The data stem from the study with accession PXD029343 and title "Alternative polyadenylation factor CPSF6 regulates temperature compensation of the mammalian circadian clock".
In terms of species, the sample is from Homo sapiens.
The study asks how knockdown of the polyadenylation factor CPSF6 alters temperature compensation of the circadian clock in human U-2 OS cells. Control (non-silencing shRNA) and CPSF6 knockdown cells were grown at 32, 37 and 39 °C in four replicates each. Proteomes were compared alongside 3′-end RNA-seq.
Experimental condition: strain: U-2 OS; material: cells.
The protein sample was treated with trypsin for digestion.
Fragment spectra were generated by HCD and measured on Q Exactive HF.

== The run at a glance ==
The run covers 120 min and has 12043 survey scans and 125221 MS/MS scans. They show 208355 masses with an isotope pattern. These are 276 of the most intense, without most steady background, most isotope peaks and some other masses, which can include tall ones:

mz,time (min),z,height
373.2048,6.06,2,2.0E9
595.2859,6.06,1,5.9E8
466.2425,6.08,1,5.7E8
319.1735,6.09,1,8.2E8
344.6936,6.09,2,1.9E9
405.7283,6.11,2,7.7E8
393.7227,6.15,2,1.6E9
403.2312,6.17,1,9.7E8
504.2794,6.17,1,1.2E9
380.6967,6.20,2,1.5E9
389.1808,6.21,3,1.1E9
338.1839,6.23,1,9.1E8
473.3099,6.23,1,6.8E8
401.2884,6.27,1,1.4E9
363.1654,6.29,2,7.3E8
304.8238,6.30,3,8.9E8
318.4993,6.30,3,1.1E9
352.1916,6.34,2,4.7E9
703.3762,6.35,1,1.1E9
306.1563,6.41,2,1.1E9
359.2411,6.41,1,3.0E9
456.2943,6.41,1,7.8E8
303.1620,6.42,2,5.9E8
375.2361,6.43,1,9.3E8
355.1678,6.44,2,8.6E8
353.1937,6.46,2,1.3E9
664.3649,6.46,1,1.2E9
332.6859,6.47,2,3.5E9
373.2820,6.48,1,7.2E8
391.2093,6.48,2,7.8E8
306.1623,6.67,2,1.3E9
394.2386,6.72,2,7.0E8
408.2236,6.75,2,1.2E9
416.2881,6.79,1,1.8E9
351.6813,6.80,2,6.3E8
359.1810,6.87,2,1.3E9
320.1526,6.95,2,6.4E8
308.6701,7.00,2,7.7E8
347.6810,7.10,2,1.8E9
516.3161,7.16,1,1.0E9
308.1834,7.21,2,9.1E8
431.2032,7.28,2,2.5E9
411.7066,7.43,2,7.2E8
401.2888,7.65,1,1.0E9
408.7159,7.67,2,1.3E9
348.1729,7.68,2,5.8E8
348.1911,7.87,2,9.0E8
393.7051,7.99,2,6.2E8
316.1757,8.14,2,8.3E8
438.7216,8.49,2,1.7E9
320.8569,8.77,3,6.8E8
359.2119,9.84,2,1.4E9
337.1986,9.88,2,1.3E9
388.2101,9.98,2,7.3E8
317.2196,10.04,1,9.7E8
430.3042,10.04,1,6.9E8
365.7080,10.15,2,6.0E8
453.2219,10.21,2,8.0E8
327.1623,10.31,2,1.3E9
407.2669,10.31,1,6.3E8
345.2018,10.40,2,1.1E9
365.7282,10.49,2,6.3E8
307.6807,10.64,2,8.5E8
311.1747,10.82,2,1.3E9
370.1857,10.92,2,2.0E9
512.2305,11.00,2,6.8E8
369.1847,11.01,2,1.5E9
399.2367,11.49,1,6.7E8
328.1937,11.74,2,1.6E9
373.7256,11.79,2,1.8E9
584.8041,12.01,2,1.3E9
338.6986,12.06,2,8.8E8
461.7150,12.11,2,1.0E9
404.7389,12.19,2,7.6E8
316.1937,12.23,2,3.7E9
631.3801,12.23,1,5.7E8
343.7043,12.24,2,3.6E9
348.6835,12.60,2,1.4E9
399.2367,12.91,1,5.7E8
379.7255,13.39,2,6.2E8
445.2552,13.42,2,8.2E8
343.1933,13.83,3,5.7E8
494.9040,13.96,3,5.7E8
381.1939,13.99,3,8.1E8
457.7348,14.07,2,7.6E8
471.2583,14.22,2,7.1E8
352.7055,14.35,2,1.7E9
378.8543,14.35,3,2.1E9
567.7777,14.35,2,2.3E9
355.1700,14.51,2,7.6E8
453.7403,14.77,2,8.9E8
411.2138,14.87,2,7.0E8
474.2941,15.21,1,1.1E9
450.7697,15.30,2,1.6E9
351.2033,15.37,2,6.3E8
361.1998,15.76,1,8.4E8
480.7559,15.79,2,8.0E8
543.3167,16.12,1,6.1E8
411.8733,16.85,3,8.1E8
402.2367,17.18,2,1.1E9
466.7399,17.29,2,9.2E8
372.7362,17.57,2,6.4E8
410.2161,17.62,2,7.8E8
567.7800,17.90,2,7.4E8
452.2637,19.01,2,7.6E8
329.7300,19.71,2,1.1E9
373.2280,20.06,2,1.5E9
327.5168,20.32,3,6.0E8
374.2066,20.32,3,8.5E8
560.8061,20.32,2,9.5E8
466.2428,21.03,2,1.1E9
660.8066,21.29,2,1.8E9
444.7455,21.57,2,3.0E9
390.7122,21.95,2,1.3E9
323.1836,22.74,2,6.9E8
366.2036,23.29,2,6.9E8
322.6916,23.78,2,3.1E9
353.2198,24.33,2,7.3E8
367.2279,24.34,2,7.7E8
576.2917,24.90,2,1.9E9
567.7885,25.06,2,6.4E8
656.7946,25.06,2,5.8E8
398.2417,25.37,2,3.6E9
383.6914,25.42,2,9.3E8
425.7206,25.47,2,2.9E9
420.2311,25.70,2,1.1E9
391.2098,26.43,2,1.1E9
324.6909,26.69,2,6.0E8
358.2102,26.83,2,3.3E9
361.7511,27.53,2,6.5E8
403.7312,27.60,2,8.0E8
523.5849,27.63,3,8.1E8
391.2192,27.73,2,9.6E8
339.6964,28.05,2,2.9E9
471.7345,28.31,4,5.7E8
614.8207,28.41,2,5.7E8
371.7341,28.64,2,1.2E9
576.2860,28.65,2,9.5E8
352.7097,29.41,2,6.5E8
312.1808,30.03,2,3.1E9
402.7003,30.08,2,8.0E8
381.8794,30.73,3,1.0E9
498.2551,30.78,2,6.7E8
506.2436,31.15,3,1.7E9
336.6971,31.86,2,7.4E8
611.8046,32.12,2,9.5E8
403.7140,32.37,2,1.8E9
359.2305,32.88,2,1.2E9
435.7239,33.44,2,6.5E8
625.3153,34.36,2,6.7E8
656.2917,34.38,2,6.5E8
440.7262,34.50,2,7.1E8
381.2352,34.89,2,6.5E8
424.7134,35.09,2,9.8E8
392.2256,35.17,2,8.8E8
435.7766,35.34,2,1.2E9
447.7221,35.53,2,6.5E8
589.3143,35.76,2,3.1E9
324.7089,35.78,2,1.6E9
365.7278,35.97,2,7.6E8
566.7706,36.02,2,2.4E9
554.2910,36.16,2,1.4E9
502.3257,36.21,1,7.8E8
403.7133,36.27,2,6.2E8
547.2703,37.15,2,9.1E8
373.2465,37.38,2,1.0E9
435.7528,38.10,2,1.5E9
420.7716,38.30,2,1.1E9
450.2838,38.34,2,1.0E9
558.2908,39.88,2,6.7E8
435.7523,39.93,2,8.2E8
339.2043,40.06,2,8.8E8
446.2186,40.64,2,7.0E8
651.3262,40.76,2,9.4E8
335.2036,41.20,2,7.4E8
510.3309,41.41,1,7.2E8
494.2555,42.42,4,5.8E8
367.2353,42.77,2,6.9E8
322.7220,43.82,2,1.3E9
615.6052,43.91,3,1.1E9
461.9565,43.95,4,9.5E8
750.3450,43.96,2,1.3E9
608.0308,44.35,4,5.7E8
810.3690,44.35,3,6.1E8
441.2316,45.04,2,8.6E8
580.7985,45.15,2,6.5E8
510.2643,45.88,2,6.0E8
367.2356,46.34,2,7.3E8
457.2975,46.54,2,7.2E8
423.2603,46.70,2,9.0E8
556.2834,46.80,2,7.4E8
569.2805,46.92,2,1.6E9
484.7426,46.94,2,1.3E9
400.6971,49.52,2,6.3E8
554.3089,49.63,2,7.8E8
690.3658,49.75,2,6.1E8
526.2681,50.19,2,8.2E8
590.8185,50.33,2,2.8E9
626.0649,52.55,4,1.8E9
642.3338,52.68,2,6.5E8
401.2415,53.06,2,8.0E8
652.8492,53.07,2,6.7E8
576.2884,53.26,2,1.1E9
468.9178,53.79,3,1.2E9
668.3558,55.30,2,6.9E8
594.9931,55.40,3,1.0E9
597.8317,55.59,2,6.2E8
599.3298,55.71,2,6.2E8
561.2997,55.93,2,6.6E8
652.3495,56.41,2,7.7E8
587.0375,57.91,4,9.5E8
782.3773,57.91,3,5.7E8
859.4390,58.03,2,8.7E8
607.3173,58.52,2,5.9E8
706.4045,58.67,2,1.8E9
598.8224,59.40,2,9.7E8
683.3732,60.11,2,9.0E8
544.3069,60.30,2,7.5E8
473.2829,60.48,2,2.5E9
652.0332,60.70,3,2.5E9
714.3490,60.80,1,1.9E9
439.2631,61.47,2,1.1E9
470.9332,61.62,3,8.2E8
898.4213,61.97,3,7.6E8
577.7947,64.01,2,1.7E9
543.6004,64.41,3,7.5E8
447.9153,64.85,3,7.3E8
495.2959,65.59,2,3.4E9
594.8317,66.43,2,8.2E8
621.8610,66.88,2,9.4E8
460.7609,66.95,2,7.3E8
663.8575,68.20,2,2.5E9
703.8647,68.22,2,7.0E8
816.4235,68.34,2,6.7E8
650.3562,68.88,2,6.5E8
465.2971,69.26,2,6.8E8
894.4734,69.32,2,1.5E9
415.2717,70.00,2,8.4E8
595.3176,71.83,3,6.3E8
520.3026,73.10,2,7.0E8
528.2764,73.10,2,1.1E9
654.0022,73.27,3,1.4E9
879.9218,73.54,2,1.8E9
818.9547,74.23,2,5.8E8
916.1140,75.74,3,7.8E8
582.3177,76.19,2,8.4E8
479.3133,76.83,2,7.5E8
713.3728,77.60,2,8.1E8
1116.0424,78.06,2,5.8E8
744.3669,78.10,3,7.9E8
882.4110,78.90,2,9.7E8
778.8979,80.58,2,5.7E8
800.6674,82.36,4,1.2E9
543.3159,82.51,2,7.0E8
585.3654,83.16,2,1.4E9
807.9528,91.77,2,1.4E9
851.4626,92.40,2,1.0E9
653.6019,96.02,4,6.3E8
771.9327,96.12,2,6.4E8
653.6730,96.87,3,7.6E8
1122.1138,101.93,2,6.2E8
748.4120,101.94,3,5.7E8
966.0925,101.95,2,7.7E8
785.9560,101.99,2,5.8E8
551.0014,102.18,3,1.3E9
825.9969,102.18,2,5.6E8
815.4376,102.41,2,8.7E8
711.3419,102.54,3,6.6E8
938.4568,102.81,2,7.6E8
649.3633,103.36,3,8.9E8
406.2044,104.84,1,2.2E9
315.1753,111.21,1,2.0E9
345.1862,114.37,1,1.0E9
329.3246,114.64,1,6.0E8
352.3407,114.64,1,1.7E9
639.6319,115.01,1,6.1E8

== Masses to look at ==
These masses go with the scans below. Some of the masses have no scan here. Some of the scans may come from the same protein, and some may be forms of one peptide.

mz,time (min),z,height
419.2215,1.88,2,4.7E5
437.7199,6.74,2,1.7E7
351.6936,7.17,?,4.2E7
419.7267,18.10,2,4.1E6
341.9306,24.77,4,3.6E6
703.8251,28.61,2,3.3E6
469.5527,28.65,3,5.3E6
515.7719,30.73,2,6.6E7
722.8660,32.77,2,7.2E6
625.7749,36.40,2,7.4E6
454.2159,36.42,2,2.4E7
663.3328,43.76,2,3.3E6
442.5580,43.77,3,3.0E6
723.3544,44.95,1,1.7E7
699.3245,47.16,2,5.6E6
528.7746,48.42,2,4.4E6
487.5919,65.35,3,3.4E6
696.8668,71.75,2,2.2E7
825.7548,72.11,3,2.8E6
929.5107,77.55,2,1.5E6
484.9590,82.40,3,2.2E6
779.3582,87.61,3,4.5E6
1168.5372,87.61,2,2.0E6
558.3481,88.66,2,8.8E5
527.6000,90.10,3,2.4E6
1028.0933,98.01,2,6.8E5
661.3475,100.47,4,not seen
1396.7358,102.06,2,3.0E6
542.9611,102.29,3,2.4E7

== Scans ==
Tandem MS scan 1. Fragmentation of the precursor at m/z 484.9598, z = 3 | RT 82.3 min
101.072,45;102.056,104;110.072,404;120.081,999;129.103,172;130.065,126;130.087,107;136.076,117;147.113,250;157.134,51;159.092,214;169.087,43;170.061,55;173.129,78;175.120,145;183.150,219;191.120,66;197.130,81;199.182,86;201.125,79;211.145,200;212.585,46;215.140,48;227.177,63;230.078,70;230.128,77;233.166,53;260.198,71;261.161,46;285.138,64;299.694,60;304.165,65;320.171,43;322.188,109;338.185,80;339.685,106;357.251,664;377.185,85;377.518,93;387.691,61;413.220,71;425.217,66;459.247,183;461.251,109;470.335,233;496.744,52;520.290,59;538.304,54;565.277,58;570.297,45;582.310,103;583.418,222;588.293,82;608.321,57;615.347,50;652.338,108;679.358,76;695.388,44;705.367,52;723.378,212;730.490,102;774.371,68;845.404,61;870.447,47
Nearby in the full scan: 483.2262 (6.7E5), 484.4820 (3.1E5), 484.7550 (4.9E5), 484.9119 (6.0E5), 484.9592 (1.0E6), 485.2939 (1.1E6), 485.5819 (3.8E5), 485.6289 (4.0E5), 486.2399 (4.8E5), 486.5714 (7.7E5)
Peak assignments: 147.11 [y1]; 260.20 [y2]; 357.25 [y3]; 470.34 [y4]; 583.42 [y5]; 730.49 [y6]; 201.13 [b2]; 338.19 [b3]; 425.22 [b4]; 538.30 [b5]; 652.34 [b6]; 723.38 [b7]; 870.45 [b8]; 129.10 [y1-H2O]; 130.09 [y1-NH3]; 320.17 [b3-H2O]; 520.29 [b5-H2O]; 705.37 [b7-H2O]; 173.13 [a2]; 695.39 [a7]; 183.15 [internal-LP-CO]; 199.18 [internal-LL-CO]; 211.15 [internal-LP]; 227.18 [internal-LL]; 233.17 [internal-FL-CO]; 261.16 [internal-FL]; 110.07 [imm. H]; 120.08 [imm. F]
Peptide call: SLHSLNAFLLPIK - 99%
From: GMP synthase [glutamine-hydrolyzing] (GMPS, P49915)

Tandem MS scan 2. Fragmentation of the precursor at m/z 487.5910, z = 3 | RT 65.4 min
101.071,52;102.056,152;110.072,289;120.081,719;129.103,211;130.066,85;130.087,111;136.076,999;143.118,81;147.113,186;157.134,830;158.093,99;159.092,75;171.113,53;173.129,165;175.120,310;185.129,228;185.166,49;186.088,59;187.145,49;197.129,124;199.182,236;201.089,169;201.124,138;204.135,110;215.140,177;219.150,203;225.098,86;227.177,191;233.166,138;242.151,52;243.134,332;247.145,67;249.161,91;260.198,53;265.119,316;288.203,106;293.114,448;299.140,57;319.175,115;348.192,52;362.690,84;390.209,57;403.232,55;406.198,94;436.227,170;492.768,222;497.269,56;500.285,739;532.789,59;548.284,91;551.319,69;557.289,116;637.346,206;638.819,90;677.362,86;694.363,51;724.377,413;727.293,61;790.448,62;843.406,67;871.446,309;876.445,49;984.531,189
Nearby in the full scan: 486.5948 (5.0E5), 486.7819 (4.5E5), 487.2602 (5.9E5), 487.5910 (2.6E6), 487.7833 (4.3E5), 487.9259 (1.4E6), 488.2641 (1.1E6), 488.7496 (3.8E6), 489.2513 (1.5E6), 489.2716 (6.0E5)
Peak assignments: 175.12 [y1]; 403.23 [y3]; 500.29 [y4]; 637.35 [y5]; 319.18 [y5 2+]; 724.38 [y6]; 362.69 [y6 2+]; 871.45 [y7]; 436.23 [y7 2+]; 984.53 [y8]; 492.77 [y8 2+]; 557.29 [y9 2+]; 638.82 [y10 2+]; 185.13 [b2]; 348.19 [b3]; 158.09 [y1-NH3]; 548.28 [y9-H2O 2+]; 157.13 [a2]; 197.13 [internal-PV]; 215.14 [internal-EL-CO]; 225.10 [internal-SH]; 243.13 [internal-EL]; 265.12 [internal-YE-CO]; 293.11 [internal-YE]; 406.20 [internal-LYE]; 102.06 [imm. E]; 110.07 [imm. H]; 120.08 [imm. F]; 136.08 [imm. Y]
Peptide call: ALYELFSHPVER - 99%
From: Transmembrane protein 231 (TMEM231, Q9H6L2)

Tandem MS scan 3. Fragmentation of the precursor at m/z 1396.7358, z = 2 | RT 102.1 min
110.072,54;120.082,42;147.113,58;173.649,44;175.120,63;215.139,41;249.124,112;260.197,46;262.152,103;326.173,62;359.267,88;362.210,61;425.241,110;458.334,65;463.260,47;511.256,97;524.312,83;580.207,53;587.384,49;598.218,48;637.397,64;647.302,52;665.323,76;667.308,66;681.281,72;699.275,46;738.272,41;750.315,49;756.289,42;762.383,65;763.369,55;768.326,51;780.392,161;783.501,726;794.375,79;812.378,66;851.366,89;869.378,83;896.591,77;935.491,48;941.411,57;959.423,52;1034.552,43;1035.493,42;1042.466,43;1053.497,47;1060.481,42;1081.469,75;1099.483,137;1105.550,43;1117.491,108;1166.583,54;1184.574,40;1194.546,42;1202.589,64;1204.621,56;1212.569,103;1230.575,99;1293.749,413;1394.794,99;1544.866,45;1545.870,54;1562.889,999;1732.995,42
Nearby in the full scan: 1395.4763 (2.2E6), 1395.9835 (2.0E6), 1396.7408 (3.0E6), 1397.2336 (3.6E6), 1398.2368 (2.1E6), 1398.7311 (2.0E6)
Peak assignments: 147.11 [y1]; 260.20 [y2]; 359.27 [y3]; 458.33 [y4]; 587.38 [y5]; 783.50 [y7]; 896.59 [y8]; 1293.75 [y12]; 1394.79 [y13]; 1562.89 [y15]; 1733.00 [y17]; 249.12 [b2]; 362.21 [b3]; 463.26 [b4]; 665.32 [b6]; 959.42 [b8]; 1060.48 [b9]; 1117.49 [b10]; 1230.58 [b11]; 1544.87 [y15-H2O]; 1545.87 [y15-NH3]; 647.30 [b6-H2O]; 794.38 [b7-H2O]; 941.41 [b8-H2O]; 1042.47 [b9-H2O]; 1053.50 [b10-CH4SO]; 1099.48 [b10-H2O]; 1166.58 [b11-CH4SO]; 1212.57 [b11-H2O]; 1202.59 [a11]; 215.14 [internal-IT]; 326.17 [internal-PVE]; 425.24 [internal-PVEV]; 511.26 [internal-PGNEI]; 524.31 [internal-PVEVV]; 637.40 [internal-PVEVVL]; 120.08 [imm. F]
Peptide call: TFITSDFM[+15.9949]TGIPATPGNEIPVEVVLK - 99%
From: GMP synthase [glutamine-hydrolyzing] (GMPS, P49915)

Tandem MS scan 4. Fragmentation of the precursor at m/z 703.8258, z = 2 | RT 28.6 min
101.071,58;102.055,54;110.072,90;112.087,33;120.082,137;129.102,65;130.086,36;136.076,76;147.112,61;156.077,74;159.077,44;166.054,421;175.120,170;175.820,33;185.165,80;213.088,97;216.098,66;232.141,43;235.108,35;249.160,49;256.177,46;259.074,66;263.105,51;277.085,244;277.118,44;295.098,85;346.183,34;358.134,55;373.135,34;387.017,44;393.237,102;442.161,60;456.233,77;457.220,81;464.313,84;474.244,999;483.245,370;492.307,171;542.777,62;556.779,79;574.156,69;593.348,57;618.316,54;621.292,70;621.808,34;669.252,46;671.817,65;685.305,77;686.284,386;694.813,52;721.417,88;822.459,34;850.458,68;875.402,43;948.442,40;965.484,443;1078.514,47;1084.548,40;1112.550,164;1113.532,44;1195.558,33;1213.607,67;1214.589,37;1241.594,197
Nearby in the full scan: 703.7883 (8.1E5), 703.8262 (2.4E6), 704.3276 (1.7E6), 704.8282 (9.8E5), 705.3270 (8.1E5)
Peak assignments: 166.05 [y1]; 295.10 [y2]; 442.16 [y3]; 256.18 [b2]; 393.24 [b3]; 492.31 [b4]; 593.35 [b5]; 721.42 [b6]; 850.46 [b7]; 965.48 [b8]; 483.25 [b8 2+]; 1112.55 [b9]; 556.78 [b9 2+]; 1241.59 [b10]; 621.29 [b10 2+]; 277.09 [y2-H2O]; 474.24 [b8-H2O 2+]; 464.31 [a4]; 822.46 [a7]; 1213.61 [a10]; 694.81 [precursor-H2O 2+]; 235.11 [internal-DF-CO]; 263.11 [internal-DF]; 277.12 [internal-FE]; 373.14 [internal-QED]; 101.07 [imm. Q]; 102.06 [imm. E]; 110.07 [imm. H]; 112.09 [imm. R-NH3]; 120.08 [imm. F]
Peptide call: RVHVTQEDFEM[+15.9949] - 99%
From: 26S proteasome regulatory subunit 8 (PSMC5, P62195)

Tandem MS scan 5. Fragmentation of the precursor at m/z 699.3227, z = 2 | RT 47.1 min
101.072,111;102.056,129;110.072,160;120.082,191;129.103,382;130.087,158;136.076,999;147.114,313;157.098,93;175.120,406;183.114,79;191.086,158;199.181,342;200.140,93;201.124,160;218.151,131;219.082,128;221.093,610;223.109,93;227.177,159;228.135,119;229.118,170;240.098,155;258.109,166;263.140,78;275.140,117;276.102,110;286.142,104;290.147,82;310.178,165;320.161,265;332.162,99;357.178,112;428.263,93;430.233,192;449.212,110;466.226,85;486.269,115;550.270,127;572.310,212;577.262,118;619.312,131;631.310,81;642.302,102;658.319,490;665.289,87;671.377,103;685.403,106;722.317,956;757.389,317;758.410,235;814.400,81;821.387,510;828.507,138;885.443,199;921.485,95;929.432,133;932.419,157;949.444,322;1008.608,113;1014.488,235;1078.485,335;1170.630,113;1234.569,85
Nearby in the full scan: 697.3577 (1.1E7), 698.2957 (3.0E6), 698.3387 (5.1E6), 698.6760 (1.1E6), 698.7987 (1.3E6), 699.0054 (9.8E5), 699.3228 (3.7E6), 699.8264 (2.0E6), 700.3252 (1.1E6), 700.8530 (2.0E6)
Peak assignments: 175.12 [y1]; 290.15 [y2]; 550.27 [y4]; 665.29 [y5]; 722.32 [y6]; 821.39 [y7]; 949.44 [y8]; 1078.49 [y9]; 1234.57 [y11]; 221.09 [b2]; 320.16 [b3]; 449.21 [b4]; 577.26 [b5]; 486.27 [y4-CH4SO]; 757.39 [y7-CH4SO]; 885.44 [y8-CH4SO]; 932.42 [y8-NH3]; 466.23 [y8-H2O 2+]; 1014.49 [y9-CH4SO]; 658.32 [b6-H2O]; 129.10 [internal-GV-CO]; 157.10 [internal-GV]; 200.14 [internal-QV-CO]; 201.12 [internal-VE-CO]; 228.14 [internal-QV]; 229.12 [internal-VE]; 240.10 [internal-EQ-H2O]; 258.11 [internal-EQ]; 286.14 [internal-GVE]; 357.18 [internal-VEQ]; 101.07 [imm. Q]; 102.06 [imm. E]; 136.08 [imm. Y]
Peptide call: YGVEQVGDM[+15.9949]IDR - 99%
From: Exocyst complex component 7 (EXOC7, Q9UPT5)

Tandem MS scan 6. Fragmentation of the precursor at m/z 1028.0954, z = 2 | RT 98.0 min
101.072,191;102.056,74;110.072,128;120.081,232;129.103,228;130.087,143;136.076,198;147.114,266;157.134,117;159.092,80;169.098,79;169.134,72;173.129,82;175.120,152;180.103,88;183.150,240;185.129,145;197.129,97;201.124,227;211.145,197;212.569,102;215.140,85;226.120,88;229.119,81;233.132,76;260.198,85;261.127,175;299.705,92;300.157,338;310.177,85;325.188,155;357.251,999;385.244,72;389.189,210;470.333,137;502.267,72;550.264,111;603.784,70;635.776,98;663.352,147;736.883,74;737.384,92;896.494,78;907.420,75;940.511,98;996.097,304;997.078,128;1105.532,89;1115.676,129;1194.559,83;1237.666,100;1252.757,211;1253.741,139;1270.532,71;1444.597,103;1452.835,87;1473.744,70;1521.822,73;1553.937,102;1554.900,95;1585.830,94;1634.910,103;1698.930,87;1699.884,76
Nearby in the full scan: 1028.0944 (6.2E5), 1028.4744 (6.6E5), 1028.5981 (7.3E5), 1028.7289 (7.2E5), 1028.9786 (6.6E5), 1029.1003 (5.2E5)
Relative to scan 1, this peptide measures about 602.32 Da heavier. Shared peaks include that scan's y1, y2, y3 and y4.
Peak assignments: 147.11 [y1]; 260.20 [y2]; 357.25 [y3]; 470.33 [y4]; 1115.68 [y10]; 1252.76 [y11]; 1452.84 [y13]; 261.13 [b2]; 389.19 [b3]; 502.27 [b4]; 663.35 [b12 2+]; 736.88 [b13 2+]; 1585.83 [b14]; 1698.93 [b15]; 129.10 [y1-H2O]; 130.09 [y1-NH3]; 197.13 [b2-CH4SO]; 325.19 [b3-CH4SO]; 233.13 [a2]; 996.10 [precursor-CH4SO 2+]; 101.07 [imm. Q]; 110.07 [imm. H]; 120.08 [imm. F]; 737.38 [b13 2+ M+1]
Peptide call: LM[+15.9949]QITSLHSLNAFLLPIK - 99%
From: GMP synthase [glutamine-hydrolyzing] (GMPS, P49915)

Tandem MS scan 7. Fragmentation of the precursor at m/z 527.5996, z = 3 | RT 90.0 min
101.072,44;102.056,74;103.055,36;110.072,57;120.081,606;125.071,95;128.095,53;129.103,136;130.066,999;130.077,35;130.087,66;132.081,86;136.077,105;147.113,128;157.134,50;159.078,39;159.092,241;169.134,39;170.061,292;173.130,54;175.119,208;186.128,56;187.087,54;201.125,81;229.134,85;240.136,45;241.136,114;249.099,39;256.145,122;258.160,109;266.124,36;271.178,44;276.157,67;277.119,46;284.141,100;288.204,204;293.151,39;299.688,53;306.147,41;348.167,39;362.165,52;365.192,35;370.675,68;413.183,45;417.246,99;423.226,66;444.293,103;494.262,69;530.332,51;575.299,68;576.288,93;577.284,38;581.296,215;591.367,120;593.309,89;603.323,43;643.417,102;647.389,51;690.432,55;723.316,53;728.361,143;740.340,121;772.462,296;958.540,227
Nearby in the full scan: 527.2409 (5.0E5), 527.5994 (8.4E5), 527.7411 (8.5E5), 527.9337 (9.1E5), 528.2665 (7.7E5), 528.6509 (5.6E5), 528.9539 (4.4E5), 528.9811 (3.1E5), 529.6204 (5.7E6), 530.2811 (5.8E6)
Peak assignments: 147.11 [y1]; 276.16 [y2]; 423.23 [y3]; 494.26 [y4]; 581.30 [y5]; 728.36 [y6]; 266.12 [b2]; 365.19 [b3]; 593.31 [b5]; 740.34 [b6]; 370.68 [b6 2+]; 129.10 [y1-H2O]; 130.09 [y1-NH3]; 130.07 [y2-NH3 2+]; 249.10 [b2-NH3]; 348.17 [b3-NH3]; 575.30 [b5-H2O]; 576.29 [b5-NH3]; 723.32 [b6-NH3]; 362.17 [b6-NH3 2+]; 101.07 [a1]; 159.08 [internal-SA]; 277.12 [internal-FE]; 306.15 [internal-FSA]; 102.06 [imm. E]; 110.07 [imm. H]; 120.08 [imm. F]
Peptide call: QHVLDM[+15.9949]LFSAFEK - 99%
From: General transcription factor IIF subunit 2 (GTF2F2, P13984)

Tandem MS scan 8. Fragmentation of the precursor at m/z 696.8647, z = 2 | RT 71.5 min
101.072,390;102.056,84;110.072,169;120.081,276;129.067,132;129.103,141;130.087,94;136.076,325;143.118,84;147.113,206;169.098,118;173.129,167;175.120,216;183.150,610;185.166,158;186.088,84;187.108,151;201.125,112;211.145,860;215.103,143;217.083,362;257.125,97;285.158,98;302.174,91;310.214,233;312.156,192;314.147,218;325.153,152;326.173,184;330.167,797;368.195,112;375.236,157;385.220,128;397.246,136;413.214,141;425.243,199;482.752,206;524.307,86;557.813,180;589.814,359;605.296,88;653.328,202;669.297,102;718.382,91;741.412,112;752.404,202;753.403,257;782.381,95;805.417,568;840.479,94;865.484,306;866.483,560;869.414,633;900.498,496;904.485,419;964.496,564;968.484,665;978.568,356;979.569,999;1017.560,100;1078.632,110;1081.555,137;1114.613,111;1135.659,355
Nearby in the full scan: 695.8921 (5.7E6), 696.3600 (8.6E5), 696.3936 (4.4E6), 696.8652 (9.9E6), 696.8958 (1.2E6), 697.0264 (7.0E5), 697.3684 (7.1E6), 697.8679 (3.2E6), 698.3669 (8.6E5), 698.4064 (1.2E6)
Peak assignments: 147.11 [y1]; 669.30 [y5]; 782.38 [y6]; 869.41 [y7]; 968.48 [y8]; 589.81 [y10 2+]; 215.10 [b2]; 312.16 [b3]; 425.24 [b4]; 524.31 [b5]; 129.10 [y1-H2O]; 130.09 [y1-NH3]; 187.11 [a2]; 397.25 [a4]; 102.06 [imm. E]
Peptide call: VDPLVSLMM[+31.9898]VEK - 60%; VDPLVSLM[+31.9898]MVEK - 30%
Localization is not certain.
From: 26S proteasome regulatory subunit 8 (PSMC5, P62195)

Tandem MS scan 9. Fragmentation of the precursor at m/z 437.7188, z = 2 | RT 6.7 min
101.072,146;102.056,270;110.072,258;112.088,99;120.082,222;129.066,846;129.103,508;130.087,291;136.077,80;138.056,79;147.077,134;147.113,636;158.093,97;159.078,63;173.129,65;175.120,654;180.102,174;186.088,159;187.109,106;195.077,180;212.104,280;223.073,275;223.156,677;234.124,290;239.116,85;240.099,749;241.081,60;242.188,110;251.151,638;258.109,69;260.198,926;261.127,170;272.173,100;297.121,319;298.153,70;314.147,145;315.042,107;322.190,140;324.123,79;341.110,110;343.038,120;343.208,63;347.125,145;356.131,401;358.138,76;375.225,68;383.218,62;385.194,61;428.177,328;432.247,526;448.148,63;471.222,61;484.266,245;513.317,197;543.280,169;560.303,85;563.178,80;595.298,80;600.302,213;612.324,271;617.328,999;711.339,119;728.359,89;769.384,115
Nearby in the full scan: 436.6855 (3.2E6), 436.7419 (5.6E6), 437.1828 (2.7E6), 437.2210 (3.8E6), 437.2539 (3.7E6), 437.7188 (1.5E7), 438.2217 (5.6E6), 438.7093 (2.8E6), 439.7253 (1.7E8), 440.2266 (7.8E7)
Peak assignments: 147.11 [y1]; 260.20 [y2]; 375.23 [y3]; 432.25 [y4]; 560.30 [y5]; 617.33 [y6]; 258.11 [b2]; 129.10 [y1-H2O]; 130.09 [y1-NH3]; 242.19 [y2-H2O]; 543.28 [y5-NH3]; 600.30 [y6-NH3]; 728.36 [y7-NH3]; 240.10 [b2-H2O]; 241.08 [b2-NH3]; 297.12 [b3-H2O]; 102.06 [a1]; 314.15 [internal-QGQ]; 358.14 [internal-GQGD]; 101.07 [imm. Q]
Peptide call: EQGQGDLK - 99%
From: Signal recognition particle subunit SRP72 (SRP72, O76094)

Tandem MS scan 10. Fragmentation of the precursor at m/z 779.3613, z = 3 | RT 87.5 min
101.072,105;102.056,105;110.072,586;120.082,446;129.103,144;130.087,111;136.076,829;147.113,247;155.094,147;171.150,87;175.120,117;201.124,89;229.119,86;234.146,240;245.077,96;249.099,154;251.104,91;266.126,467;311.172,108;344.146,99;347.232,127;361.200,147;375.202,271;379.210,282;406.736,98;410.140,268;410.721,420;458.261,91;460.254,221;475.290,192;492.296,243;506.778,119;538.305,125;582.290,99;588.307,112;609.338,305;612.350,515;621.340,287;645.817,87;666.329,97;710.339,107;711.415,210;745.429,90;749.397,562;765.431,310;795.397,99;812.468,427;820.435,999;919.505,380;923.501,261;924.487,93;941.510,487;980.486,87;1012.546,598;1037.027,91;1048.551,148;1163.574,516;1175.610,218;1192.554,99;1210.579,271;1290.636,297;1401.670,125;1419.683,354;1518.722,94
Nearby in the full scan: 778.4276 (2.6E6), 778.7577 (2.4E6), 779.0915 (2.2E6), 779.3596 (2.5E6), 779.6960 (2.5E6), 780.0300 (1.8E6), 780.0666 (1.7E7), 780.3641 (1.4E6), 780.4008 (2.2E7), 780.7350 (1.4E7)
Peak assignments: 175.12 [y1]; 538.31 [y4]; 609.34 [y5]; 765.43 [y7]; 923.50 [y9]; 1210.58 [y12]; 410.14 [b3]; 1192.55 [y12-H2O]; 101.07 [imm. Q]; 120.08 [imm. F]; 136.08 [imm. Y]
Peptide call: DFM[+15.9949]IQGGDFVN[+0.9840]GDGTGVASIYR - 85%
From: Peptidyl-prolyl cis-trans isomerase H (PPIH, O43447)

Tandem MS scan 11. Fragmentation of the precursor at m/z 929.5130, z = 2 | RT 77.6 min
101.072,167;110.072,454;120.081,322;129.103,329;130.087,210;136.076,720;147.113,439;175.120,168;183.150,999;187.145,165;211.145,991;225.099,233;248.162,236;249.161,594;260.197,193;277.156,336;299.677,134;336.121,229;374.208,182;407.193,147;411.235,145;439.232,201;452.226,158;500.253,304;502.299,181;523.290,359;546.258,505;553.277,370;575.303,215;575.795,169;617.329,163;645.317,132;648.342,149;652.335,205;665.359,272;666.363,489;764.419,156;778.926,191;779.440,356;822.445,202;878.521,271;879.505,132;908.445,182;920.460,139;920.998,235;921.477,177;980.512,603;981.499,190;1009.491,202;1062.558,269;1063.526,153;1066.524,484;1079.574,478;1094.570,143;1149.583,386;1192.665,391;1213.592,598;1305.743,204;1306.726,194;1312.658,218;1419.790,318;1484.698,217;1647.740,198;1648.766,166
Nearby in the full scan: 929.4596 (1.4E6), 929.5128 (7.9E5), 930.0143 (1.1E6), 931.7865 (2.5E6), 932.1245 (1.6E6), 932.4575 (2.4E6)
Peak assignments: 147.11 [y1]; 260.20 [y2]; 502.30 [y4]; 665.36 [y5]; 764.42 [y6]; 980.51 [y8]; 1079.57 [y9]; 1192.67 [y10]; 1305.74 [y11]; 1419.79 [y12]; 778.93 [y13 2+]; 822.45 [y14 2+]; 439.23 [b4]; 553.28 [b5]; 666.36 [b6]; 779.44 [b7]; 878.52 [b8]; 1094.57 [b10]; 129.10 [y1-H2O]; 130.09 [y1-NH3]; 1062.56 [y9-NH3]; 648.34 [b6-H2O]; 187.15 [a2]; 411.24 [a4]; 921.00 [precursor-NH3 2+]; 225.10 [internal-SH]; 452.23 [internal-LSHN]; 101.07 [imm. Q]; 110.07 [imm. H]; 136.08 [imm. Y]
Peptide call: TLSHNLLVSEVYNQLK - 99%
From: Cullin-4B (CUL4B, Q13620)

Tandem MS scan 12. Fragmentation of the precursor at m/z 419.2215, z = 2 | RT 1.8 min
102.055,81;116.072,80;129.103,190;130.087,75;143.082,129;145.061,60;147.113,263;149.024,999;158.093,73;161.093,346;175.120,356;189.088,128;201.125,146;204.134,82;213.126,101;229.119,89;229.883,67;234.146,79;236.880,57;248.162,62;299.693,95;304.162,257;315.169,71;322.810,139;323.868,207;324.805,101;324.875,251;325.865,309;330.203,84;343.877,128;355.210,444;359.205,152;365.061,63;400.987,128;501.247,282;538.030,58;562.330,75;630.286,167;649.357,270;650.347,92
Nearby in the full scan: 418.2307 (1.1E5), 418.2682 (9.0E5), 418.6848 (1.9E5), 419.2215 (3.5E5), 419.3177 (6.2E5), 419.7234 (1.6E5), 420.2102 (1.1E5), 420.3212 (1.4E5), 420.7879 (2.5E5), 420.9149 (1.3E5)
Peak assignments: 147.11 [y1]; 248.16 [y2]; 562.33 [y5]; 649.36 [y6]; 189.09 [b2]; 129.10 [y1-H2O]; 130.09 [y1-NH3]; 161.09 [a2]
Peptide call: TSSTVNTK - 95%
From: Sodium bicarbonate cotransporter 3 (SLC4A7, Q9Y6M7)

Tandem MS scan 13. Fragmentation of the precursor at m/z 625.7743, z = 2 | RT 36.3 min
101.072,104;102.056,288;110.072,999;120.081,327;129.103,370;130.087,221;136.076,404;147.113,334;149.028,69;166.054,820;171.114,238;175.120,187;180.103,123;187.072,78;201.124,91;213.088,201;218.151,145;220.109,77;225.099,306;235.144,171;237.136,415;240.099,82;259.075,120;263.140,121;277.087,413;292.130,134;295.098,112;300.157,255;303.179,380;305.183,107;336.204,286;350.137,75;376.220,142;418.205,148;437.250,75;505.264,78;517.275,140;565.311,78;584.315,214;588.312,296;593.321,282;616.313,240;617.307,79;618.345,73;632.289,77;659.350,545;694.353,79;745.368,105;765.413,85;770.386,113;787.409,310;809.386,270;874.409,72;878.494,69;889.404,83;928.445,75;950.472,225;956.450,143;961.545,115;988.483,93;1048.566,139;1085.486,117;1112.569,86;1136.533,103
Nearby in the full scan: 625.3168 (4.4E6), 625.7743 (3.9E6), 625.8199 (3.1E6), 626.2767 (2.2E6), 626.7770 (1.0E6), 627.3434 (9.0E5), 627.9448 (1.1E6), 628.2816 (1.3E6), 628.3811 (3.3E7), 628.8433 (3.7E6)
Relative to scan 4, this peptide measures about 156.10 Da lighter. Recurring here: that scan's y1 and y2. Shifted by that mass: scan 4's b3 to 237.14 (b2 here), b4 to 336.20 (b3 here), b5 to 437.25 (b4 here), b6 to 565.31 (b5 here), b7 to 694.35 (b6 here).
Peak assignments: 166.05 [y1]; 295.10 [y2]; 237.14 [b2]; 336.20 [b3]; 437.25 [b4]; 565.31 [b5]; 694.35 [b6]; 809.39 [b7]; 956.45 [b8]; 1085.49 [b9]; 277.09 [y2-H2O]; 101.07 [imm. Q]; 102.06 [imm. E]; 110.07 [imm. H]; 120.08 [imm. F]
Peptide call: VHVTQEDFEM[+15.9949] - 99%
From: 26S proteasome regulatory subunit 8 (PSMC5, P62195)

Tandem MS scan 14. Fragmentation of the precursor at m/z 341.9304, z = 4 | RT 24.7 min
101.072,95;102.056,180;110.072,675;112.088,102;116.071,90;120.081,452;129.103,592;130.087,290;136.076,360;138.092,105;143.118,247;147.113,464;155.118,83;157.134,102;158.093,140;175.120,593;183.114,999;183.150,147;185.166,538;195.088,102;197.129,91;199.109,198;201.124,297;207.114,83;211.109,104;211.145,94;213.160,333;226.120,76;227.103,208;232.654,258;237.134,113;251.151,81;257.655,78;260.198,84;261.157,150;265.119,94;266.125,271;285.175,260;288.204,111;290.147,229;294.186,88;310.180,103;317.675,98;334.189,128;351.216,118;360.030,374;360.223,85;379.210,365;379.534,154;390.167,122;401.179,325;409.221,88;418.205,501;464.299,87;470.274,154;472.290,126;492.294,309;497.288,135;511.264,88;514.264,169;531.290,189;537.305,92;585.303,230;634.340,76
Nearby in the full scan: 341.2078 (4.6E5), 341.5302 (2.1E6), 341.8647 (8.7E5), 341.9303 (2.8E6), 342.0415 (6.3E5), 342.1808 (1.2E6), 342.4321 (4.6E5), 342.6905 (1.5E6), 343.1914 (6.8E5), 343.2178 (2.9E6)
Peak assignments: 147.11 [y1]; 261.16 [y2]; 360.22 [y3]; 497.29 [y4]; 634.34 [y5]; 317.68 [y5 2+]; 379.53 [y9 3+]; 129.10 [y1-H2O]; 130.09 [y1-NH3]; 511.26 [y8-H2O 2+]; 211.11 [b2-H2O]; 102.06 [a1]; 201.12 [a2]; 390.17 [internal-PEY]; 110.07 [imm. H]; 136.08 [imm. Y]
Peptide call: EVPEYLHHVNK - 99%
From: Cullin-4B (CUL4B, Q13620)

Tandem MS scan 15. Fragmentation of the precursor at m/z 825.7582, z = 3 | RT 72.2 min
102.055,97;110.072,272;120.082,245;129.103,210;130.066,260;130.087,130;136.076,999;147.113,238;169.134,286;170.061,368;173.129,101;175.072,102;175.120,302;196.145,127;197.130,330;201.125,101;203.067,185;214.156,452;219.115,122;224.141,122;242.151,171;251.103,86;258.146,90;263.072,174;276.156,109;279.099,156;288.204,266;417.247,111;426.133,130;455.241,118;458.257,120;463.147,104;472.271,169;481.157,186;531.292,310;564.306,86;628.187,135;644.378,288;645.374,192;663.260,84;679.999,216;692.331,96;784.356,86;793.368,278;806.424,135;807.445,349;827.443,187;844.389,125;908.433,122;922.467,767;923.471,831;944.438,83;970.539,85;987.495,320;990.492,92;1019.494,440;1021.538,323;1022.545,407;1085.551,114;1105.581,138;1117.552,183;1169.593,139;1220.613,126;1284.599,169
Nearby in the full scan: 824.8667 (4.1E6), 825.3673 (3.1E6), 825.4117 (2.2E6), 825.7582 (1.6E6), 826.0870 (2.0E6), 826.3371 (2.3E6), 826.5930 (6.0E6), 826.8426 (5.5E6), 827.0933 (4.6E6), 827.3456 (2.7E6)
Peak assignments: 147.11 [y1]; 276.16 [y2]; 923.47 [y7]; 1019.49 [y17 2+]; 1117.55 [y19 2+]; 242.15 [b2]; 129.10 [y1-H2O]; 130.09 [y1-NH3]; 258.15 [y2-H2O]; 793.37 [y6-NH3]; 987.50 [y17-CH4SO 2+]; 1085.55 [y19-CH4SO 2+]; 224.14 [b2-H2O]; 214.16 [a2]; 102.06 [imm. E]; 136.08 [imm. Y]
Peptide call: QLPVPM[+15.9949]DAALNKEELLEYEEK - 75%
From: Ubiquitin carboxyl-terminal hydrolase 5 (USP5, P45974), if the peptide is right

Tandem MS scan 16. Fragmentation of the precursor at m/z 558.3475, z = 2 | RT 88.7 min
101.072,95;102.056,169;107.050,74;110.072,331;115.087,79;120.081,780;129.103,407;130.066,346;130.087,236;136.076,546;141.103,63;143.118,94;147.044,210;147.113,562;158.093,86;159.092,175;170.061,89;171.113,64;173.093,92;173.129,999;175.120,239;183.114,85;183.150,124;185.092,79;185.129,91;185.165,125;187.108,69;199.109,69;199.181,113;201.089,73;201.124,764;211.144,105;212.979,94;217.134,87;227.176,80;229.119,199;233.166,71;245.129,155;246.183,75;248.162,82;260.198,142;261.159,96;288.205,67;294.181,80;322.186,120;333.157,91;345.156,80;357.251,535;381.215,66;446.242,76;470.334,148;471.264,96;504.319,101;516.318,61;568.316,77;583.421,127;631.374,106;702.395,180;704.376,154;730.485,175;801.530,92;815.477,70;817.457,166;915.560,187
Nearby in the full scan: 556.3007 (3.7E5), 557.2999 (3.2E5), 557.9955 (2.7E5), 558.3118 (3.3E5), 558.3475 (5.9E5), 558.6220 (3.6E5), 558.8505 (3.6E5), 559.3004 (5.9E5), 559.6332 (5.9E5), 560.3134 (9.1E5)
Relative to scan 1, this peptide measures about 337.18 Da lighter. Shared peaks include that scan's b2, y1, y2, y3, y4, y5 and y6.
Peak assignments: 147.11 [y1]; 260.20 [y2]; 357.25 [y3]; 470.33 [y4]; 583.42 [y5]; 730.49 [y6]; 801.53 [y7]; 915.56 [y8]; 201.12 [b2]; 129.10 [y1-H2O]; 130.09 [y1-NH3]; 183.11 [b2-H2O]; 173.13 [a2]; 183.15 [internal-LP-CO]; 199.18 [internal-LL-CO]; 211.14 [internal-LP]; 227.18 [internal-LL]; 233.17 [internal-FL-CO]; 261.16 [internal-FL]; 333.16 [internal-NAF]; 446.24 [internal-LNAF]; 120.08 [imm. F]
Peptide call: SLNAFLLPIK - 99%
From: GMP synthase [glutamine-hydrolyzing] (GMPS, P49915)

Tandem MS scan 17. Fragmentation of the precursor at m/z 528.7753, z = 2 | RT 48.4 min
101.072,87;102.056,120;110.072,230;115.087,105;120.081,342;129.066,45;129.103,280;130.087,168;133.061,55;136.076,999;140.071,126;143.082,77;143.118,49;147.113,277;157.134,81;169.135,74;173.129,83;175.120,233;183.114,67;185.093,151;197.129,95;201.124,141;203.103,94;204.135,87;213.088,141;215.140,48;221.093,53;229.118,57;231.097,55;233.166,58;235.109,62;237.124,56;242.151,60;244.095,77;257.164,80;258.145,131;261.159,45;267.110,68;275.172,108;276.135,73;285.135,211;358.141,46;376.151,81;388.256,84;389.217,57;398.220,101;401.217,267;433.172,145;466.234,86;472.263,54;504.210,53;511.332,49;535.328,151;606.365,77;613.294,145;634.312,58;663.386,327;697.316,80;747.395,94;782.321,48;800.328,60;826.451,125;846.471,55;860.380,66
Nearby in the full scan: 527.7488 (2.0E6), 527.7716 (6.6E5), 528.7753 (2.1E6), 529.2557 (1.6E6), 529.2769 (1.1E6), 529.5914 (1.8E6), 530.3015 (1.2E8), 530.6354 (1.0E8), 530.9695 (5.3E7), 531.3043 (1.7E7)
Peak assignments: 147.11 [y1]; 275.17 [y2]; 388.26 [y3]; 535.33 [y4]; 606.37 [y5]; 663.39 [y6]; 826.45 [y7]; 231.10 [b2]; 129.10 [y1-H2O]; 130.09 [y1-NH3]; 257.16 [y2-H2O]; 258.15 [y2-NH3]; 213.09 [b2-H2O]; 376.15 [b3-H2O]; 433.17 [b4-H2O]; 504.21 [b5-H2O]; 102.06 [a1]; 203.10 [a2]; 129.07 [internal-GA]; 221.09 [internal-YG]; 233.17 [internal-FL-CO]; 242.15 [internal-LQ]; 261.16 [internal-FL]; 276.14 [internal-GAF]; 389.22 [internal-FLQ]; 101.07 [imm. Q]; 120.08 [imm. F]; 136.08 [imm. Y]
Peptide call: ETYGAFLQK - 99%
From: Exocyst complex component 7 (EXOC7, Q9UPT5)

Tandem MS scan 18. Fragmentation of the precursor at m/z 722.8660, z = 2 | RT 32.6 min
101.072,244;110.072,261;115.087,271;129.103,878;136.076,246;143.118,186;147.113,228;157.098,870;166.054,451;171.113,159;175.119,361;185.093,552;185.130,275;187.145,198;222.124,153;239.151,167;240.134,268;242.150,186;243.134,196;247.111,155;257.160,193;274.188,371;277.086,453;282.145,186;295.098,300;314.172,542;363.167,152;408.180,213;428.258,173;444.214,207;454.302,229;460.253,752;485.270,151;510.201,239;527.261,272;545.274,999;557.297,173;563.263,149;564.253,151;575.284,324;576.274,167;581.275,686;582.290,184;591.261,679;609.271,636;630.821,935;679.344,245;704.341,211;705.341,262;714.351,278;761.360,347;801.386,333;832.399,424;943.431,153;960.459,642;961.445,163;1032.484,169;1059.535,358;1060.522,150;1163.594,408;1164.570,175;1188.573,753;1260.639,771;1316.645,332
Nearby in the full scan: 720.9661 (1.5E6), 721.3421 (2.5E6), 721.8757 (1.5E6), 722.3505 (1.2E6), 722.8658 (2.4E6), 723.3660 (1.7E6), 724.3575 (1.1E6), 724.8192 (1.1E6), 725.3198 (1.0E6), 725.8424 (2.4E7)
Peak assignments: 175.12 [y1]; 274.19 [y2]; 460.25 [y4]; 575.28 [y5]; 761.36 [y6]; 832.40 [y7]; 960.46 [y8]; 1059.54 [y9]; 1188.57 [y10]; 1316.65 [y11]; 257.16 [b2]; 485.27 [b4]; 943.43 [y8-NH3]; 239.15 [b2-H2O]; 240.13 [b2-NH3]; 714.35 [precursor-NH3 2+]; 101.07 [imm. Q]
Peptide call: KQEVQAWDGEVR - 99%
From: Ubiquitin carboxyl-terminal hydrolase 5 (USP5, P45974)

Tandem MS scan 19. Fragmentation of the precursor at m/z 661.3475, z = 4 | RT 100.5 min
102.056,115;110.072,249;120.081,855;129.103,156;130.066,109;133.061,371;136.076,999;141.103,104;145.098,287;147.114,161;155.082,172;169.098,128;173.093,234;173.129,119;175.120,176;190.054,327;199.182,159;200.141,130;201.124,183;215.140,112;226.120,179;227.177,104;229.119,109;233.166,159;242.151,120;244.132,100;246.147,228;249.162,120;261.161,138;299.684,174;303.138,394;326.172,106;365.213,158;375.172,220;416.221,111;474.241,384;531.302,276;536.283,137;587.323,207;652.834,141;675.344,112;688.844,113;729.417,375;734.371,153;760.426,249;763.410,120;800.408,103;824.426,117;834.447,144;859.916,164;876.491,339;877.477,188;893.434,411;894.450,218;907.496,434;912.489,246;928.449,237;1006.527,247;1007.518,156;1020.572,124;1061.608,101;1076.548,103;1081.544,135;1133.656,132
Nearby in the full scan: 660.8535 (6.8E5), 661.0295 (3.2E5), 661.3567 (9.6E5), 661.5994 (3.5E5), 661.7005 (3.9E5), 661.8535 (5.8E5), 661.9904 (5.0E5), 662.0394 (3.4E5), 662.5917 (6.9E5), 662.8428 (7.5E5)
Peak assignments: 175.12 [y1]; 763.41 [y7]; 834.45 [y8]; 1081.54 [y10]; 688.84 [y13 2+]; 859.92 [y17 2+]; 928.45 [y18 2+]; 800.41 [y23 3+]; 173.09 [b2]; 244.13 [b3]; 1006.53 [y9-H2O]; 155.08 [b2-H2O]; 226.12 [b3-H2O]; 1133.66 [b12-H2O]; 145.10 [a2]; 242.15 [internal-AAV]; 102.06 [imm. E]; 110.07 [imm. H]; 120.08 [imm. F]
Peptide call: ATAAVIFLHGLGDTGHGW[+3.9949]AEAFAGIR - 40%
From: Acyl-protein thioesterase 1 (LYPLA1, O75608), if the peptide is right

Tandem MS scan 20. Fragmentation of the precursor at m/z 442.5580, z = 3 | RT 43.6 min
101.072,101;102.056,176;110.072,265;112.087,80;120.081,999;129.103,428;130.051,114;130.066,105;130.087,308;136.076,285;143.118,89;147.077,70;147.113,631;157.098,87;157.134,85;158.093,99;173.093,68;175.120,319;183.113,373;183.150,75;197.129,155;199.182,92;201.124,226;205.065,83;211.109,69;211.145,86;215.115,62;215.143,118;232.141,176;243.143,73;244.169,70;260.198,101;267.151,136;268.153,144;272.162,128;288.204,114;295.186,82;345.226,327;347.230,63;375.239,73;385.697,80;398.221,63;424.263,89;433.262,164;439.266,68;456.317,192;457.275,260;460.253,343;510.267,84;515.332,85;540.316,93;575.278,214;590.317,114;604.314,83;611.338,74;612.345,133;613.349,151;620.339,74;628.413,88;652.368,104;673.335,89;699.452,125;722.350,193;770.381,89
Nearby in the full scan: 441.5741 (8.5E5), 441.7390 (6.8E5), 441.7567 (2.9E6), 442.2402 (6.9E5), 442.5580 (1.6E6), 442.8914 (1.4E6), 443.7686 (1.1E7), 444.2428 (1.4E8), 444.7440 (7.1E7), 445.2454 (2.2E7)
Peak assignments: 175.12 [y1]; 232.14 [y2]; 345.23 [y3]; 460.25 [y4]; 575.28 [y5]; 722.35 [y6]; 243.14 [b2]; 457.28 [b4]; 604.31 [b5]; 158.09 [y1-NH3]; 215.12 [y2-NH3]; 439.27 [b4-H2O]; 540.32 [b5-CH4SO]; 112.09 [imm. R-NH3]; 120.08 [imm. F]
Peptide call: KNTIM[+15.9949]FDDIGR - 99%
From: Ubiquitin-like domain-containing CTD phosphatase 1 (UBLCP1, Q8WVY7)

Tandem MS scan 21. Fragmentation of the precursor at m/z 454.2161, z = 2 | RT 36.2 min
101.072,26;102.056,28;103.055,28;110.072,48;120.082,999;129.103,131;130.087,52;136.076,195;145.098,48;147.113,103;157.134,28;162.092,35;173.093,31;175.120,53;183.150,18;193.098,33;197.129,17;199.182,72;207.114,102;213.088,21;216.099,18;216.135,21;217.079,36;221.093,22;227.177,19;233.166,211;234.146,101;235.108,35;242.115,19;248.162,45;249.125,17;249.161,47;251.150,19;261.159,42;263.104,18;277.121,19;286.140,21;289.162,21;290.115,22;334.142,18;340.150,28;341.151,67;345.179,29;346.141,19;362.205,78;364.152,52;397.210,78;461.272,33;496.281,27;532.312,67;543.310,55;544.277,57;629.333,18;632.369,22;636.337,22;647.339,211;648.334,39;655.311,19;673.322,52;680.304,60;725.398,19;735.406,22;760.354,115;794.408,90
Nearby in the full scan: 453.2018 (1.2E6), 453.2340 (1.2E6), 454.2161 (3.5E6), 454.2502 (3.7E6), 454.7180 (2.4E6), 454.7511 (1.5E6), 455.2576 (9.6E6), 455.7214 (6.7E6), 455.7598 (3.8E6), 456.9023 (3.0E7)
Peak assignments: 147.11 [y1]; 234.15 [y2]; 397.21 [y3]; 544.28 [y4]; 673.32 [y5]; 760.35 [y6]; 235.11 [b2]; 364.15 [b3]; 129.10 [y1-H2O]; 130.09 [y1-NH3]; 216.14 [y2-H2O]; 655.31 [y5-H2O]; 346.14 [b3-H2O]; 207.11 [a2]; 249.13 [internal-EF-CO]; 277.12 [internal-EF]; 102.06 [imm. E]; 120.08 [imm. F]; 136.08 [imm. Y]
Peptide call: FSEFYSK - 99%
From: Ubiquitin-like domain-containing CTD phosphatase 1 (UBLCP1, Q8WVY7)
Probably co-isolated: LFDAVNTK (2+), giving 248.16 [y2]; 261.16 [b2]; 362.21 [y3]; 461.27 [y4]; 532.31 [y5]; 647.34 [y6]; 794.41 [y7]

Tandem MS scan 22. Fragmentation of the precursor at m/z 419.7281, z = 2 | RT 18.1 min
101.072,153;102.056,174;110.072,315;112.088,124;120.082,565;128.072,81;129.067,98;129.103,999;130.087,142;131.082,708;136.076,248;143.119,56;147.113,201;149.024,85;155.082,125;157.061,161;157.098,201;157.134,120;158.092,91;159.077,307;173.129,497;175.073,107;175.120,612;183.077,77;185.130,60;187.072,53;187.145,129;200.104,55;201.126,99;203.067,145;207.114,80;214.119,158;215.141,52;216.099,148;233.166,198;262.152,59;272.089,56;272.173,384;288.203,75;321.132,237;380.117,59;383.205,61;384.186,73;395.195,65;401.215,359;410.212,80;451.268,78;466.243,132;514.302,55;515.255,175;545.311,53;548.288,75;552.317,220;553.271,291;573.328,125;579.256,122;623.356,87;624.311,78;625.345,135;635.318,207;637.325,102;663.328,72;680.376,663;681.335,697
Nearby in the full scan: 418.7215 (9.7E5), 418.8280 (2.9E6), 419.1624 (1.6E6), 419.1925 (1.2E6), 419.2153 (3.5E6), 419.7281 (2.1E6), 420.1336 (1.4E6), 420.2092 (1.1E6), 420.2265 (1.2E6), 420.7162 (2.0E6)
Peak assignments: 175.12 [y1]; 288.20 [y2]; 451.27 [y3]; 552.32 [y4]; 623.36 [y5]; 680.38 [y6]; 159.08 [b2]; 216.10 [b3]; 158.09 [y1-NH3]; 131.08 [a2]; 200.10 [internal-AGA]; 112.09 [imm. R-NH3]; 136.08 [imm. Y]
Peptide call: SAGATYIR - 99%
From: Signal recognition particle subunit SRP72 (SRP72, O76094)

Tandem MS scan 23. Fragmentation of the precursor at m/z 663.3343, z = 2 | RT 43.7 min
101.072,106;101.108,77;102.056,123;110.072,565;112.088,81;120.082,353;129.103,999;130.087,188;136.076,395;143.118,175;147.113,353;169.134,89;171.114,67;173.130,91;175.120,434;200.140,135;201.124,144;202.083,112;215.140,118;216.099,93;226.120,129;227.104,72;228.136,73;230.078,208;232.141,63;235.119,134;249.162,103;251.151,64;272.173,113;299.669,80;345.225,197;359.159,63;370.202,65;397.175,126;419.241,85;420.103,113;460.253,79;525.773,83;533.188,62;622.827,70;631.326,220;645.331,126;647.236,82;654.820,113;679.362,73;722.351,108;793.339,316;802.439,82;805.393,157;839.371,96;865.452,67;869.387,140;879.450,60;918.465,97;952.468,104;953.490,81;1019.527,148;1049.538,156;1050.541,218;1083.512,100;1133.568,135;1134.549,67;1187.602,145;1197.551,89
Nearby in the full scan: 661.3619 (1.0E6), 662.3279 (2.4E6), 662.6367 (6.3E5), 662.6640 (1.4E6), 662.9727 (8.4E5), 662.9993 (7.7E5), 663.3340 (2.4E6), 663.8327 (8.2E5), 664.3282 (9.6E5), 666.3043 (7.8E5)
Same neutral mass as scan 20, in a different charge state and at about the same time. Recurring here: scan 20's y1, y2, y3, y4 and y6.
Peak assignments: 175.12 [y1]; 232.14 [y2]; 345.23 [y3]; 460.25 [y4]; 722.35 [y6]; 869.39 [y7]; 1083.51 [y9]; 1197.55 [y10]; 918.47 [y8-CH4SO]; 1133.57 [y10-CH4SO]; 226.12 [b2-NH3]; 101.11 [a1]; 654.82 [precursor-NH3 2+]; 112.09 [imm. R-NH3]; 120.08 [imm. F]
Peptide call: KNTIM[+15.9949]FDDIGR - 99%
From: Ubiquitin-like domain-containing CTD phosphatase 1 (UBLCP1, Q8WVY7)

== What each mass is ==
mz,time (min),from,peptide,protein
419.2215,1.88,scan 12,TSSTVNTK,SLC4A7
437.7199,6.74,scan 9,EQGQGDLK,SRP72
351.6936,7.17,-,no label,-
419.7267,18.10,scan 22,SAGATYIR,SRP72
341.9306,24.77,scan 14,EVPEYLHHVNK,CUL4B
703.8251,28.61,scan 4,RVHVTQEDFEM[+15.9949],PSMC5
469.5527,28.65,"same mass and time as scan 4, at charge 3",RVHVTQEDFEM[+15.9949],PSMC5
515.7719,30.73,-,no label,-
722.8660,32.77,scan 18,KQEVQAWDGEVR,USP5
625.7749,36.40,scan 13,VHVTQEDFEM[+15.9949],PSMC5
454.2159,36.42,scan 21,FSEFYSK,UBLCP1
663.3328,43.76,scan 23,KNTIM[+15.9949]FDDIGR,UBLCP1
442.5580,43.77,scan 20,KNTIM[+15.9949]FDDIGR,UBLCP1
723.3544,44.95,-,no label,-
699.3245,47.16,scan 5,YGVEQVGDM[+15.9949]IDR,EXOC7
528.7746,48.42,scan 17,ETYGAFLQK,EXOC7
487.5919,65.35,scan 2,ALYELFSHPVER,TMEM231
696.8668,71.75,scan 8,VDPLVSLMM[+31.9898]VEK (site uncertain),PSMC5
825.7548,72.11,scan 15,QLPVPM[+15.9949]DAALNKEELLEYEEK (uncertain),"USP5, if the peptide is right"
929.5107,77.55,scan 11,TLSHNLLVSEVYNQLK,CUL4B
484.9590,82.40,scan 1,SLHSLNAFLLPIK,GMPS
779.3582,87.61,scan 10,DFM[+15.9949]IQGGDFVN[+0.9840]GDGTGVASIYR,PPIH
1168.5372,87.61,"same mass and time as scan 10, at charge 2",DFM[+15.9949]IQGGDFVN[+0.9840]GDGTGVASIYR,PPIH
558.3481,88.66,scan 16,SLNAFLLPIK,GMPS
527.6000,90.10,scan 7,QHVLDM[+15.9949]LFSAFEK,GTF2F2
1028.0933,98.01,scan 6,LM[+15.9949]QITSLHSLNAFLLPIK,GMPS
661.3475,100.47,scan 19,ATAAVIFLHGLGDTGHGW[+3.9949]AEAFAGIR (only a guess),"LYPLA1, if the peptide is right"
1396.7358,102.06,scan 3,TFITSDFM[+15.9949]TGIPATPGNEIPVEVVLK,GMPS
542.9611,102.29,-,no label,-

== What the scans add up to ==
- Scans 1, 3, 6 and 16: 4 peptides of GMP synthase [glutamine-hydrolyzing] (GMPS, P49915). These scans cover residues 498-515 and 639-664 of its 693 residues.
- Scans 4, 8 and 13: 3 peptides of 26S proteasome regulatory subunit 8 (PSMC5, P62195). These scans cover residues 131-142 and 375-385 of its 406 residues.
- Scans 5 and 17: 2 peptides of Exocyst complex component 7 (EXOC7, Q9UPT5). These scans cover residues 694-702 and 718-729 of its 735 residues.
- Scans 9 and 22: 2 peptides of Signal recognition particle subunit SRP72 (SRP72, O76094). These scans cover residues 524-531 and 545-552 of its 671 residues.
- Scans 11 and 14: 2 peptides of Cullin-4B (CUL4B, Q13620). These scans cover residues 409-419 and 863-878 of its 913 residues.
- Scans 20, 21 and 23: 2 peptides of Ubiquitin-like domain-containing CTD phosphatase 1 (UBLCP1, Q8WVY7). These scans cover residues 239-256 of its 318 residues.